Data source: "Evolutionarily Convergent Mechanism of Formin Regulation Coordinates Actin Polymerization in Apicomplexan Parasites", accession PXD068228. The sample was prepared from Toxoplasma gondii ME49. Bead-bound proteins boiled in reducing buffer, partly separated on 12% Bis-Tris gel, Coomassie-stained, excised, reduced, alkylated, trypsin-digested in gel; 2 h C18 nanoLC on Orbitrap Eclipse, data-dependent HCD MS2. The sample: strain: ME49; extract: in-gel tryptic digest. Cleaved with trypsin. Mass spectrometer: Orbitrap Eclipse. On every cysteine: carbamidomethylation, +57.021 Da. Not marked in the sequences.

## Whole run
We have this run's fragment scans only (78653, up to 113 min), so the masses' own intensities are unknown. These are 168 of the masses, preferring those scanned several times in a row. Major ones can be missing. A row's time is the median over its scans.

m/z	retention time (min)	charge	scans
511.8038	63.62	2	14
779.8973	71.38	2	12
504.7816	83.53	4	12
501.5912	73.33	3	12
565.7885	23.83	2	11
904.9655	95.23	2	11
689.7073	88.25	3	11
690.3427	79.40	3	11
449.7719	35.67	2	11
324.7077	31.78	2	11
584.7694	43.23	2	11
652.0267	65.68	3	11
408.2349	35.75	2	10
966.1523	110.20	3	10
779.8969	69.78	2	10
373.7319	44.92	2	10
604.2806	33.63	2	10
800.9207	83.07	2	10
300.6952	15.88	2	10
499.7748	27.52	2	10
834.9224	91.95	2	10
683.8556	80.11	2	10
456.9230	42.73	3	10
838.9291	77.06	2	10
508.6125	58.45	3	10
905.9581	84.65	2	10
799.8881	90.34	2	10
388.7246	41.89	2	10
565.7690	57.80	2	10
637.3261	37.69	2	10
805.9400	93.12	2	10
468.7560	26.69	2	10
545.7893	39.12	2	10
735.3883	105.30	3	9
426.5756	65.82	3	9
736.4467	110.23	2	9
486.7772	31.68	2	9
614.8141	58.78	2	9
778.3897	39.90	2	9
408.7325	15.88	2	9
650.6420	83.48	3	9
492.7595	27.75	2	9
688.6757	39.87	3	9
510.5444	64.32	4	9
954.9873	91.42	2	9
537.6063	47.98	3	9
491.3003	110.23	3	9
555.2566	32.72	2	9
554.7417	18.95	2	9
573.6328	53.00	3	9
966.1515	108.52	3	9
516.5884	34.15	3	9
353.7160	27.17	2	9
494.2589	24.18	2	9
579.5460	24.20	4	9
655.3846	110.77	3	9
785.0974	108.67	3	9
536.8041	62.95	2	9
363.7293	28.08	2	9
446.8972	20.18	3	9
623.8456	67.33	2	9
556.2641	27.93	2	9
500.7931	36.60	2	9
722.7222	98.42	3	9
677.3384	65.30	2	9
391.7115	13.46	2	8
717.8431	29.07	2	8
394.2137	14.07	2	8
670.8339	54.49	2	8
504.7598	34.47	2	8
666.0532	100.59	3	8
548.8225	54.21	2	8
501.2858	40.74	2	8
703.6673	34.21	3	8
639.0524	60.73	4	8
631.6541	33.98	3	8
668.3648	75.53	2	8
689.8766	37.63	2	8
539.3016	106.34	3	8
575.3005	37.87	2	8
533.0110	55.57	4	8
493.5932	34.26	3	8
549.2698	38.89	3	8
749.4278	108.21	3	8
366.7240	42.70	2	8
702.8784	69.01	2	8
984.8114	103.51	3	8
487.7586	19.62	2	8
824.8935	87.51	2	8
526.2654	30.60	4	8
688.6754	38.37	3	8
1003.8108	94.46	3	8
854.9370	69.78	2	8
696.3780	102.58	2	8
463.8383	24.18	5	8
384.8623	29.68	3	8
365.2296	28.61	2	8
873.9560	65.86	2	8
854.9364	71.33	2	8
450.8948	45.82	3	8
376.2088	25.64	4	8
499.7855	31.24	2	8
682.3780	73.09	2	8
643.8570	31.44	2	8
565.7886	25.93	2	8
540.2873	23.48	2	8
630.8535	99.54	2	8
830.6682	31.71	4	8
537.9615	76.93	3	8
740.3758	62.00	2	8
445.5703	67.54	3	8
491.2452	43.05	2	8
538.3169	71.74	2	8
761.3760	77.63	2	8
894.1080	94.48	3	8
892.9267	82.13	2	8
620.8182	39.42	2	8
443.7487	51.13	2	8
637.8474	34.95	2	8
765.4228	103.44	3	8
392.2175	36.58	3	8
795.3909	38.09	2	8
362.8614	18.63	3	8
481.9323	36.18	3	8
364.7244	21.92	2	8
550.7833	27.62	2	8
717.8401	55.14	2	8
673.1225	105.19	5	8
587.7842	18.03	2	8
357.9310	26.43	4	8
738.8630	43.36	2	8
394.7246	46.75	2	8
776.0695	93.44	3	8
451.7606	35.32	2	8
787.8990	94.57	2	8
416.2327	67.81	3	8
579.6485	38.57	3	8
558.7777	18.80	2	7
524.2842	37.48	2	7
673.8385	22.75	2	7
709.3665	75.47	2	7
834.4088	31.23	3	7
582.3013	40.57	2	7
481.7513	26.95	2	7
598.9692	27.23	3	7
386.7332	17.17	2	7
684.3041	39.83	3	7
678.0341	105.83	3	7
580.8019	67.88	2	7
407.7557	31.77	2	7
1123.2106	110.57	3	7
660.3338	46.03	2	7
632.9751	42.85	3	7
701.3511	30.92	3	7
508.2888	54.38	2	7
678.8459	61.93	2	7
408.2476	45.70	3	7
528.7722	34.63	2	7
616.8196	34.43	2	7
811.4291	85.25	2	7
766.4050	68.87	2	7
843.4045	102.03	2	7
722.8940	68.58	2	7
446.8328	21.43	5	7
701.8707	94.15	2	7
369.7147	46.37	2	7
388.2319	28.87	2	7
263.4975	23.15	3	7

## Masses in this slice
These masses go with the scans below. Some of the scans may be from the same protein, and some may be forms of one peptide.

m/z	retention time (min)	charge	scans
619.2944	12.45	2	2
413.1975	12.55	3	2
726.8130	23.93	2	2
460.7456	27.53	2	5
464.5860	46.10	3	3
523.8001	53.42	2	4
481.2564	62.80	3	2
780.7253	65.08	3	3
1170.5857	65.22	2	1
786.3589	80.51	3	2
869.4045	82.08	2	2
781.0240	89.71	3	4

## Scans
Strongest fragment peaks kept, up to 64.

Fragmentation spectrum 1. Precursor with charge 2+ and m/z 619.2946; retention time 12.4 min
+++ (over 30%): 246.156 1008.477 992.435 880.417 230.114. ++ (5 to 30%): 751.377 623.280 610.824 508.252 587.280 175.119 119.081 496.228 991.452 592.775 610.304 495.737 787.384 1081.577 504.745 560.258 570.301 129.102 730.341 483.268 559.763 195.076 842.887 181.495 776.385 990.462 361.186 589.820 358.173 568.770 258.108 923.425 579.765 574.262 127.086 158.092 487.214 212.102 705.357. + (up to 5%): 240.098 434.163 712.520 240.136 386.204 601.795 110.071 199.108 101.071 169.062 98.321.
Suggested sequence: TQQEKDFDAR
Confidence in the match: high, 99%
From: Myosin light chain 2, putative (TGME49_297470, S8FBF7)
What each peak is: 101.071 [imm Q] | 158.092 [y1-NH3] | 175.119 [y1] | 212.102 [b2-H2O] | 230.114 [b2] | 240.098 [internal QE-H2O] | 246.156 [y2] | 258.108 [internal QE] | 358.173 [b3] | 361.186 [y3] | 386.204 [internal QEK] | 487.214 [b4] | 495.737 [y8-H2O^2] | 496.228 [y8-NH3^2] | 504.745 [y8^2] | 508.252 [y4] | 559.763 [y9-H2O^2] | 560.258 [y9-NH3^2] | 568.770 [y9^2] | 623.280 [y5] | 730.341 [b6] | 751.377 [y6] | 880.417 [y7] | 990.462 [y8-H2O] | 991.452 [y8-NH3] | 992.435 [b8] | 1008.477 [y8]

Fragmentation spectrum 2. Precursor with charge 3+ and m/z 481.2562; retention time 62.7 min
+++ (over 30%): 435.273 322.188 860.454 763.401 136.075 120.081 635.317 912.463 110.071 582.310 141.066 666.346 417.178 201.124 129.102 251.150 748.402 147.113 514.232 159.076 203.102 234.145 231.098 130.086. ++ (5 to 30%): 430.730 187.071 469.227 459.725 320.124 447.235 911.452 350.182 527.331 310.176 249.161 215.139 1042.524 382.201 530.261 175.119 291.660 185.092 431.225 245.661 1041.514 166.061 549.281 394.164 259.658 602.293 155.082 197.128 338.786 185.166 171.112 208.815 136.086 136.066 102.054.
Suggested sequence: LHALM(ox)PPGFDISK
Confidence in the match: high, 99%
From: Myosin light chain 2, putative (TGME49_297470, S8FBF7)
What each peak is: 110.071 [imm H] | 120.081 [imm F] | 129.102 [y1-H2O] | 130.086 [y1-NH3] | 147.113 [y1] | 155.082 [internal PG] | 201.124 [internal IS] | 234.145 [y2] | 251.150 [b2] | 291.660 [b5^2] | 320.124 [internal GFD] | 322.188 [b3] | 382.201 [y7^2] | 417.178 [internal PGFD] | 430.730 [y8^2] | 435.273 [b4] | 469.227 [internal HALM(ox)] | 514.232 [internal PPGFD] | 530.261 [internal PGFDI] | 582.310 [b5] | 666.346 [y6] | 763.401 [y7] | 860.454 [y8]

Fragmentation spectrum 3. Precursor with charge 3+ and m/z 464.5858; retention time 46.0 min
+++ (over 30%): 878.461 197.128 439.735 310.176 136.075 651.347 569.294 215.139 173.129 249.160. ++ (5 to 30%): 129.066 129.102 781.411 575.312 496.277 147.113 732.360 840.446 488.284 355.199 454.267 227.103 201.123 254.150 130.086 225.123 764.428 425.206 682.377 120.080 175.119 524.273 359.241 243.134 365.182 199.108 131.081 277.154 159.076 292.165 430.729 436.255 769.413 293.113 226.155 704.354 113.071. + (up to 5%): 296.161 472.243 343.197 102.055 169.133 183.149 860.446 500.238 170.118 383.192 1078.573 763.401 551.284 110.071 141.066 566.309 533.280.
Suggested sequence: EIASLPEKVDYK
Confidence in the match: high, 99%
From: Myosin light chain 2, putative (TGME49_297470, S8FBF7)
What each peak is: 102.055 [a1] | 129.102 [y1-H2O] | 130.086 [y1-NH3] | 131.081 [internal AS-CO] | 136.075 [imm Y] | 141.066 [internal AS-H2O] | 147.113 [y1] | 159.076 [internal AS] | 173.129 [internal SL-CO] | 199.108 [internal PE-CO] | 201.123 [internal SL] | 215.139 [a2] | 225.123 [b2-H2O] | 227.103 [internal PE] | 243.134 [b2] | 292.165 [y2-H2O] | 296.161 [b3-H2O] | 310.176 [y2] | 343.197 [internal KVD] | 355.199 [internal PEK] | 383.192 [b4-H2O] | 425.206 [y3] | 430.729 [y7-H2O^2] | 439.735 [y7^2] | 454.267 [internal PEKV] | 472.243 [internal EKVD] | 496.277 [y8^2] | 524.273 [y4] | 533.280 [b10-NH3^2] | 566.309 [y10-H2O^2] | 569.294 [internal PEKVD] | 575.312 [y10^2] | 732.360 [internal PEKVDY] | 763.401 [y6-H2O] | 781.411 [y6] | 860.446 [y7-H2O] | 878.461 [y7] | 1078.573 [y9]

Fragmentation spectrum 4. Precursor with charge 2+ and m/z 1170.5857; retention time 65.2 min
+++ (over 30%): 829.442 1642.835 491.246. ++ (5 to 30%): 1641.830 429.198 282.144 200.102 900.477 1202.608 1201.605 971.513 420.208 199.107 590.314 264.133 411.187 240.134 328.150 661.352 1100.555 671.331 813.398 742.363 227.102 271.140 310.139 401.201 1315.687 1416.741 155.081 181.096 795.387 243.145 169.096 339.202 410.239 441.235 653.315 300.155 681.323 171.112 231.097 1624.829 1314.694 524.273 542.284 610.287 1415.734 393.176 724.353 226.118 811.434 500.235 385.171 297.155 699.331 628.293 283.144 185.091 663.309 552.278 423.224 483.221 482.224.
Suggested sequence: AGAAPTTEPETLTEAAPAAVAGSEK
Confidence in the match: high, 99%
From: Myosin light chain 2, putative (TGME49_297470, S8FBF7)
What each peak is: 169.096 [internal AP] | 171.112 [internal AV] | 181.096 [internal PT-H2O] | 199.107 [internal PT] | 200.102 [b3] | 227.102 [internal EP] | 231.097 [internal TE] | 240.134 [internal AAP] | 243.145 [a4] | 271.140 [b4] | 282.144 [internal PTT-H2O] | 297.155 [internal GAAP] | 300.155 [internal PTT] | 310.139 [internal TEP-H2O] | 328.150 [internal TEP] | 339.202 [internal PAAV] | 410.239 [internal PAAVA] | 420.208 [y4] | 429.198 [internal PTTE] | 441.235 [internal PETL] | 491.246 [y5] | 542.284 [internal PETLT] | 552.278 [b7-H2O] | 590.314 [y6] | 661.352 [y7] | 671.331 [a8] | 681.323 [b8-H2O] | 699.331 [b8] | 811.434 [y9-H2O] | 829.442 [y9] | 900.477 [y10] | 971.513 [y11] | 1100.555 [y12] | 1201.605 [y13] | 1202.608 [y13 iso1] | 1314.694 [y14] | 1315.687 [y14 iso1] | 1415.734 [y15] | 1416.741 [y15 iso1] | 1641.830 [y17]

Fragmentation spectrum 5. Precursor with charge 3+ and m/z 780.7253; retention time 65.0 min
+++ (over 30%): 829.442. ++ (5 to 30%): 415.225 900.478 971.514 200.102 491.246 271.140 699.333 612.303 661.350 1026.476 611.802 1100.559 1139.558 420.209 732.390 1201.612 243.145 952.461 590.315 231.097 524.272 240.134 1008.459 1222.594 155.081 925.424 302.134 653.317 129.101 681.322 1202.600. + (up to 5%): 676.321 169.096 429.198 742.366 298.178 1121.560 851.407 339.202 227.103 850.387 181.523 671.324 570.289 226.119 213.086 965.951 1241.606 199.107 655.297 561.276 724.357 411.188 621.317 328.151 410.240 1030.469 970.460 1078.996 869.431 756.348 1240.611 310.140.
The same neutral mass as scan 4, at another charge and at about the same time. The peaks in common include scan 4's y5, y6, y7, y9, y10, y11, y12 and y13.
Suggested sequence: AGAAPTTEPETLTEAAPAAVAGSEK
Confidence in the match: high, 99%
From: Myosin light chain 2, putative (TGME49_297470, S8FBF7)
What each peak is: 129.101 [y1-H2O] | 169.096 [internal AP] | 199.107 [internal PT] | 200.102 [b3] | 213.086 [internal TE-H2O] | 227.103 [internal EP] | 231.097 [internal TE] | 240.134 [internal AAP] | 243.145 [a4] | 271.140 [b4] | 302.134 [internal TEA] | 310.140 [internal TEP-H2O] | 328.151 [internal TEP] | 339.202 [internal PAAV] | 410.240 [internal PAAVA] | 415.225 [y9^2] | 420.209 [y4] | 429.198 [internal PTTE] | 491.246 [y5] | 570.289 [b7] | 590.315 [y6] | 655.297 [internal PTTEPE] | 661.350 [y7] | 671.324 [internal PETLTE] | 681.322 [b8-H2O] | 699.333 [b8] | 732.390 [y8] | 829.442 [y9] | 900.478 [y10] | 925.424 [b10] | 971.514 [y11] | 1008.459 [b11-H2O] | 1026.476 [b11] | 1100.559 [y12] | 1139.558 [b12] | 1201.612 [y13] | 1222.594 [b13-H2O] | 1240.611 [b13] | 1241.606 [b13 iso1]

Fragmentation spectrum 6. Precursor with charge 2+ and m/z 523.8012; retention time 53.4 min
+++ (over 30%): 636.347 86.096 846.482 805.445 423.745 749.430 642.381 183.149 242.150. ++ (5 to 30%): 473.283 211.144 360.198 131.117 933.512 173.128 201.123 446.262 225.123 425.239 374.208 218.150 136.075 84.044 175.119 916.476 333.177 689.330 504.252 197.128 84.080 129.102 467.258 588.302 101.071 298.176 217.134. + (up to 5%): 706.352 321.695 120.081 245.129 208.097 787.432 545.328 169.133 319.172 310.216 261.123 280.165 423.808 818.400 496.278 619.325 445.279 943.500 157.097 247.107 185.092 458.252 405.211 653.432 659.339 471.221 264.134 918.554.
Suggested sequence: IQYPVLDAK
Confidence in the match: fairly high, 90%
From: Myosin light chain 2, putative (TGME49_297470, S8FBF7)
What each peak is: 84.044 [imm Q-NH3] | 84.080 [imm K-NH3] | 86.096 [imm L/I] | 101.071 [imm Q] | 129.102 [y1-H2O] | 136.075 [imm Y] | 201.123 [y2-NH3] | 218.150 [y2] | 225.123 [b2-NH3] | 242.150 [b2] | 321.695 [y6^2] | 333.177 [y3] | 405.211 [b3] | 425.239 [internal PVLD] | 446.262 [y4] | 458.252 [y8-H2O^2] | 467.258 [y8^2] | 496.278 [internal PVLDA] | 545.328 [y5] | 642.381 [y6] | 787.432 [y7-H2O] | 805.445 [y7] | 916.476 [y8-NH3] | 933.512 [y8]
Further peaks fit a co-eluting peptide: KKVPTVVYPFLQGQGQGSR (4+, m/z 523.04): 175.119 [y1] | 319.172 [y3] | 504.252 [y5] | 653.432 [b6] | 689.330 [y7]

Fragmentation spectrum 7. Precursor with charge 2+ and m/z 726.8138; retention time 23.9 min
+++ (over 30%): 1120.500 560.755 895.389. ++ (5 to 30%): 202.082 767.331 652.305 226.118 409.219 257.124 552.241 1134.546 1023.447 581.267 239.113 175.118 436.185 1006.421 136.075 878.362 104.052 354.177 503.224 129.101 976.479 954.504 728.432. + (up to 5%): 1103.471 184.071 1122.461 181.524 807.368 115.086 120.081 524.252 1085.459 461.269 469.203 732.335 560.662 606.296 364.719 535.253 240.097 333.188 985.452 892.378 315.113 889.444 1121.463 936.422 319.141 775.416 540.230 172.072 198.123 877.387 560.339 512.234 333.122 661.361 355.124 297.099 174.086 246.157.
Suggested sequence: GGSMPQQDAGDYAR
Confidence in the match: high, 99%
From: Myosin light chain 2, putative (TGME49_297470, S8FBF7)
What each peak is: 104.052 [imm M] | 136.075 [imm Y] | 174.086 [a3] | 175.118 [y1] | 184.071 [b3-H2O] | 198.123 [internal PQ-CO] | 202.082 [b3] | 226.118 [internal PQ] | 246.157 [y2] | 257.124 [internal QQ] | 315.113 [b4-H2O] | 333.122 [b4] | 354.177 [internal PQQ] | 409.219 [y3] | 469.203 [internal PQQD] | 503.224 [y9-H2O^2] | 552.241 [y10-NH3^2] | 560.755 [y10^2] | 581.267 [y5] | 652.305 [y6] | 767.331 [y7] | 877.387 [y8-H2O] | 878.362 [y8-NH3] | 895.389 [y8] | 1006.421 [y9-NH3] | 1023.447 [y9] | 1103.471 [y10-NH3] | 1120.500 [y10]

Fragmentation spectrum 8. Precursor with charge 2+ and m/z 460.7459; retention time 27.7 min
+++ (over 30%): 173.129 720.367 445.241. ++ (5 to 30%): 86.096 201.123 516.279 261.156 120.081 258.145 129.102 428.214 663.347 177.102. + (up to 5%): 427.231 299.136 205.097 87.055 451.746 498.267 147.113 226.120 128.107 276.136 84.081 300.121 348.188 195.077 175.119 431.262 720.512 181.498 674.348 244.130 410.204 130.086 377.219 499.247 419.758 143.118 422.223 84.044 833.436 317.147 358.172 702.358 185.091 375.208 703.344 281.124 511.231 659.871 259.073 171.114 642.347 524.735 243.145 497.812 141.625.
Suggested sequence: SLGFAPSNK
Confidence in the match: high, 99%
From: Myosin light chain 2, putative (TGME49_297470, S8FBF7)
What each peak is: 84.081 [imm K-NH3] | 86.096 [imm L/I] | 87.055 [imm N] | 120.081 [imm F] | 129.102 [y1-H2O] | 130.086 [y1-NH3] | 143.118 [internal LG-CO] | 147.113 [y1] | 171.114 [internal LG] | 173.129 [a2] | 177.102 [internal GF-CO] | 185.091 [internal PS] | 201.123 [b2] | 205.097 [internal GF] | 243.145 [y2-H2O] | 244.130 [y2-NH3] | 258.145 [b3] | 261.156 [y2] | 276.136 [internal GFA] | 281.124 [internal PSN-H2O] | 299.136 [internal PSN] | 348.188 [y3] | 427.231 [y4-H2O] | 428.214 [y4-NH3] | 445.241 [y4] | 498.267 [y5-H2O] | 499.247 [y5-NH3] | 516.279 [y5] | 663.347 [y6] | 702.358 [y7-H2O] | 703.344 [y7-NH3] | 720.367 [y7]

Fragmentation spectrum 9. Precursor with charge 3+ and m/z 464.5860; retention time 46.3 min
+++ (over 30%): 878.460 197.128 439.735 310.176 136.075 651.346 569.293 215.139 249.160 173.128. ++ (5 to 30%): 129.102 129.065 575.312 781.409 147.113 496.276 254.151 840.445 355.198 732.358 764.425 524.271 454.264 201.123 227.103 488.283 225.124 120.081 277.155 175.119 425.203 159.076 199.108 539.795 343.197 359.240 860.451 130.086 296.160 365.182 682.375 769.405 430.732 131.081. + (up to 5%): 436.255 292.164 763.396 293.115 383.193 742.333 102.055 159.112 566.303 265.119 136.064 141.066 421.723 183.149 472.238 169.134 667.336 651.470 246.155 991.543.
Same precursor as scan 3 and at about the same time. Shared peaks include scan 3's y2, y3, y4, y6, y7, y7^2, y8^2 and y10^2.
Suggested sequence: EIASLPEKVDYK
Confidence in the match: high, 99%
From: Myosin light chain 2, putative (TGME49_297470, S8FBF7)
What each peak is: 102.055 [a1] | 129.102 [y1-H2O] | 130.086 [y1-NH3] | 131.081 [internal AS-CO] | 136.075 [imm Y] | 141.066 [internal AS-H2O] | 147.113 [y1] | 159.076 [internal AS] | 173.128 [internal SL-CO] | 199.108 [internal PE-CO] | 201.123 [internal SL] | 215.139 [a2] | 225.124 [b2-H2O] | 227.103 [internal PE] | 292.164 [y2-H2O] | 296.160 [b3-H2O] | 310.176 [y2] | 343.197 [internal KVD] | 355.198 [internal PEK] | 383.193 [b4-H2O] | 425.203 [y3] | 430.732 [y7-H2O^2] | 439.735 [y7^2] | 454.264 [internal PEKV] | 472.238 [internal EKVD] | 496.276 [y8^2] | 524.271 [y4] | 539.795 [y9^2] | 566.303 [y10-H2O^2] | 569.293 [internal PEKVD] | 575.312 [y10^2] | 732.358 [internal PEKVDY] | 763.396 [y6-H2O] | 781.409 [y6] | 860.451 [y7-H2O] | 878.460 [y7] | 991.543 [y8]

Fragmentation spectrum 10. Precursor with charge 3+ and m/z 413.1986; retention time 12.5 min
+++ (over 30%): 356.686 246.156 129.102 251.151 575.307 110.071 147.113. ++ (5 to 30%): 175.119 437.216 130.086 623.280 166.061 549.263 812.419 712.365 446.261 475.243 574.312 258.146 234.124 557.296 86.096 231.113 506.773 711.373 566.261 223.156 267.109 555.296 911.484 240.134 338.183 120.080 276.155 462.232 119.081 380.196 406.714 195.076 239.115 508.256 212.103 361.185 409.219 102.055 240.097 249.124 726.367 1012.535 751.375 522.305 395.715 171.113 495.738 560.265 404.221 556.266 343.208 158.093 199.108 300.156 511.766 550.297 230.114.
The same neutral mass as scan 1, in a different charge state and at about the same time. Recurring here: scan 1's b2, y1, y2, y3, y4, y5 and y6.
Suggested sequence: TQQEKDFDAR
Confidence in the match: high, 99%
From: Myosin light chain 2, putative (TGME49_297470, S8FBF7)
What each peak is: 102.055 [imm E] | 120.080 [imm F] | 158.093 [y1-NH3] | 175.119 [y1] | 212.103 [b2-H2O] | 230.114 [b2] | 246.156 [y2] | 361.185 [y3] | 495.738 [y8-H2O^2] | 508.256 [y4] | 623.280 [y5] | 751.375 [y6]
Further peaks fit a co-eluting peptide: LHEGIEK (2+, m/z 413.23): 147.113 [y1] | 251.151 [b2] | 276.155 [y2] | 380.196 [b3] | 437.216 [b4] | 446.261 [y4] | 550.297 [b5] | 575.307 [y5] | 712.365 [y6]

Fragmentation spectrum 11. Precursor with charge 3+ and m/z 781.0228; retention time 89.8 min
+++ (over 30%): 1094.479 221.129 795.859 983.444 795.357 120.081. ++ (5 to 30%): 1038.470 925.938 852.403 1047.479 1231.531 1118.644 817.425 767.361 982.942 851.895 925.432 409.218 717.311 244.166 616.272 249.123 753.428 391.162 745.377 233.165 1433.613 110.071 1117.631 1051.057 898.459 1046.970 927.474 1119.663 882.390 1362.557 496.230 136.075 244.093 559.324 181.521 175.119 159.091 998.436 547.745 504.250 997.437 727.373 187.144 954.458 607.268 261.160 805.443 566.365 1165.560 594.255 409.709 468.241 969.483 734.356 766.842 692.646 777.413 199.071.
Suggested sequence: TFQDFLGVAMHPDDTQESFR
Confidence in the match: high, 99%
From: Myosin light chain 2, putative (TGME49_297470, S8FBF7)
What each peak is: 110.071 [imm H] | 120.081 [imm F] | 175.119 [y1] | 221.129 [a2] | 233.165 [internal FL-CO] | 244.093 [internal QD] | 249.123 [b2] | 261.160 [internal FL] | 391.162 [internal FQD] | 409.218 [y3] | 547.745 [y9^2] | 607.268 [y10-H2O^2] | 616.272 [y10^2] | 717.311 [y12^2] | 734.356 [b6-H2O] | 766.842 [y13^2] | 767.361 [y6] | 795.357 [y14^2] | 795.859 [y14^2 iso1] | 851.895 [y15^2] | 852.403 [y15^2 iso1] | 882.390 [y7] | 925.432 [y16^2] | 925.938 [y16^2 iso1] | 982.942 [y17^2] | 983.444 [y17^2 iso1] | 997.437 [y8] | 998.436 [y8 iso1] | 1038.470 [y18-NH3^2] | 1046.970 [y18^2] | 1047.479 [y18^2 iso1] | 1094.479 [y9] | 1231.531 [y10] | 1362.557 [y11] | 1433.613 [y12]

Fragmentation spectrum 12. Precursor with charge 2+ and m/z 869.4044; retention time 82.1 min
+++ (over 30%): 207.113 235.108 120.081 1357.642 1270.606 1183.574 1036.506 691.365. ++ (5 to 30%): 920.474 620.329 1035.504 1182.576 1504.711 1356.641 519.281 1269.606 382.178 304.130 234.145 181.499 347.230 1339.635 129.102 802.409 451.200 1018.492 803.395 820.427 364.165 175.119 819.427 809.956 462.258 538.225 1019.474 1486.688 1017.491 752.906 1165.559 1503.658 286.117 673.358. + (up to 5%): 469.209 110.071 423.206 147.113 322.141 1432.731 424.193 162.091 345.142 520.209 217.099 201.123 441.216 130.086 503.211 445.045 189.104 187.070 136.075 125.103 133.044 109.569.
Suggested sequence: SFFSSFDTQATGDLSK
Confidence in the match: high, 99%
From: Myosin light chain 2, putative (TGME49_297470, S8FBF7)
What each peak is: 120.081 [imm F] | 129.102 [y1-H2O] | 130.086 [y1-NH3] | 147.113 [y1] | 201.123 [internal LS] | 207.113 [a2] | 217.099 [b2-H2O] | 234.145 [y2] | 235.108 [b2] | 304.130 [internal FSS-H2O] | 322.141 [internal FSS] | 345.142 [internal DTQ] | 347.230 [y3] | 364.165 [b3-H2O] | 382.178 [b3] | 441.216 [a4] | 451.200 [b4-H2O] | 462.258 [y4] | 469.209 [b4] | 519.281 [y5] | 538.225 [b5-H2O] | 620.329 [y6] | 673.358 [y7-H2O] | 691.365 [y7] | 802.409 [y8-NH3] | 819.427 [y8] | 920.474 [y9] | 1017.491 [y10-H2O] | 1018.492 [y10-NH3] | 1035.504 [y10] | 1165.559 [y11-NH3] | 1182.576 [y11] | 1269.606 [y12] | 1356.641 [y13] | 1486.688 [y14-NH3]

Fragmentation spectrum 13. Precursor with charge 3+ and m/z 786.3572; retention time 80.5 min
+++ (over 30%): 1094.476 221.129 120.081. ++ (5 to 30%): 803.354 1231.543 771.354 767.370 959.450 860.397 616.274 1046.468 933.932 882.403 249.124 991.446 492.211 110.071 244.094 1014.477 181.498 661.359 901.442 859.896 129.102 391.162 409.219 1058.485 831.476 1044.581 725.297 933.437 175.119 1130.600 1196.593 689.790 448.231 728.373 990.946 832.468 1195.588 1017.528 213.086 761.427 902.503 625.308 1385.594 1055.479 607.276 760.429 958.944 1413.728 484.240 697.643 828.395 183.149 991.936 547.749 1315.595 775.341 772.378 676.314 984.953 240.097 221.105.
Against scan 11, the neutral mass is about 16.00 Da heavier. Recurring here: scan 11's y1, y3, y6, y7, y9, y9^2, y10 and y10^2. Moved by the same mass, divided by the ion's charge: that scan's y12^2 to 725.297, y14^2 to 803.354, y15^2 to 859.896, y16^2 to 933.437, y17^2 to 990.946.
Suggested sequence: TFQDFLGVAM(ox)HPDDTQESFR
Confidence in the match: high, 99%
From: Myosin light chain 2, putative (TGME49_297470, S8FBF7)
What each peak is: 110.071 [imm H] | 120.081 [imm F] | 175.119 [y1] | 213.086 [internal PD] | 221.129 [a2] | 244.094 [internal QD] | 249.124 [b2] | 391.162 [internal FQD] | 409.219 [y3] | 492.211 [b4] | 547.749 [y9^2] | 607.276 [y10-H2O^2] | 616.274 [y10^2] | 689.790 [y11^2] | 725.297 [y12^2] | 767.370 [y6] | 771.354 [y14-CH4SO^2] | 803.354 [y14^2] | 859.896 [y15^2] | 860.397 [y15^2 iso1] | 882.403 [y7] | 933.437 [y16^2] | 933.932 [y16^2 iso1] | 958.944 [y17-CH4SO^2] | 990.946 [y17^2] | 991.446 [y17^2 iso1] | 1046.468 [y18-NH3^2] | 1094.476 [y9] | 1231.543 [y10]

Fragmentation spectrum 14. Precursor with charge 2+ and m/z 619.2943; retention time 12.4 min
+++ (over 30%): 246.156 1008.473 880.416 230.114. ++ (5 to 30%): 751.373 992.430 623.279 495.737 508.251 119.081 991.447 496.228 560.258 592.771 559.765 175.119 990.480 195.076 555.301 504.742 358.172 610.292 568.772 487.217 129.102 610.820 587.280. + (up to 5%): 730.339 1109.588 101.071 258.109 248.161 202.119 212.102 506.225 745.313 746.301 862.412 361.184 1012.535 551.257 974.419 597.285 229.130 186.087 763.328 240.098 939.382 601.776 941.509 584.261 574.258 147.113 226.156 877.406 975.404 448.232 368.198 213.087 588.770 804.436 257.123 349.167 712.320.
The same neutral mass as scan 10, at another charge and at about the same time. The peaks in common include scan 10's b2, y1, y2, y3, y4, y5 and y6.
Suggested sequence: TQQEKDFDAR
Confidence in the match: high, 99%
From: Myosin light chain 2, putative (TGME49_297470, S8FBF7)
What each peak is: 101.071 [imm Q] | 175.119 [y1] | 202.119 [a2] | 212.102 [b2-H2O] | 213.087 [b2-NH3] | 229.130 [y2-NH3] | 230.114 [b2] | 240.098 [internal QE-H2O] | 246.156 [y2] | 257.123 [internal QQ] | 258.109 [internal QE] | 358.172 [b3] | 361.184 [y3] | 487.217 [b4] | 495.737 [y8-H2O^2] | 496.228 [y8-NH3^2] | 504.742 [y8^2] | 506.225 [internal KDFD] | 508.251 [y4] | 559.765 [y9-H2O^2] | 560.258 [y9-NH3^2] | 568.772 [y9^2] | 610.292 [p-H2O^2] | 623.279 [y5] | 712.320 [b6-H2O] | 730.339 [b6] | 751.373 [y6] | 862.412 [y7-H2O] | 877.406 [b7] | 880.416 [y7] | 974.419 [b8-H2O] | 975.404 [b8-NH3] | 991.447 [y8-NH3] | 992.430 [b8] | 1008.473 [y8]

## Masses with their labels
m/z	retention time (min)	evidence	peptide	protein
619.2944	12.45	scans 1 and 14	TQQEKDFDAR	Myosin light chain 2, putative (S8FBF7)
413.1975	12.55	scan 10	TQQEKDFDAR	Myosin light chain 2, putative (S8FBF7)
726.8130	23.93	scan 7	GGSMPQQDAGDYAR	Myosin light chain 2, putative (S8FBF7)
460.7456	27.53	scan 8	SLGFAPSNK	Myosin light chain 2, putative (S8FBF7)
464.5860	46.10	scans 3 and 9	EIASLPEKVDYK	Myosin light chain 2, putative (S8FBF7)
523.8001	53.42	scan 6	IQYPVLDAK	Myosin light chain 2, putative (S8FBF7)
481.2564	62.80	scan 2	LHALM(ox)PPGFDISK	Myosin light chain 2, putative (S8FBF7)
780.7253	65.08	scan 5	AGAAPTTEPETLTEAAPAAVAGSEK	Myosin light chain 2, putative (S8FBF7)
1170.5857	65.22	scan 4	AGAAPTTEPETLTEAAPAAVAGSEK	Myosin light chain 2, putative (S8FBF7)
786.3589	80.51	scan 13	TFQDFLGVAM(ox)HPDDTQESFR	Myosin light chain 2, putative (S8FBF7)
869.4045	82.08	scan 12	SFFSSFDTQATGDLSK	Myosin light chain 2, putative (S8FBF7)
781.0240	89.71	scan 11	TFQDFLGVAMHPDDTQESFR	Myosin light chain 2, putative (S8FBF7)

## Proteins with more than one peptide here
- Scans 1, 2, 3, 4, 5, 6, 7, 8, 9, 10, 11, 12, 13 and 14: 9 peptides of Myosin light chain 2, putative (TGME49_297470, S8FBF7). These scans cover residues 189-210, 212-246 and 249-319 of its 367 residues.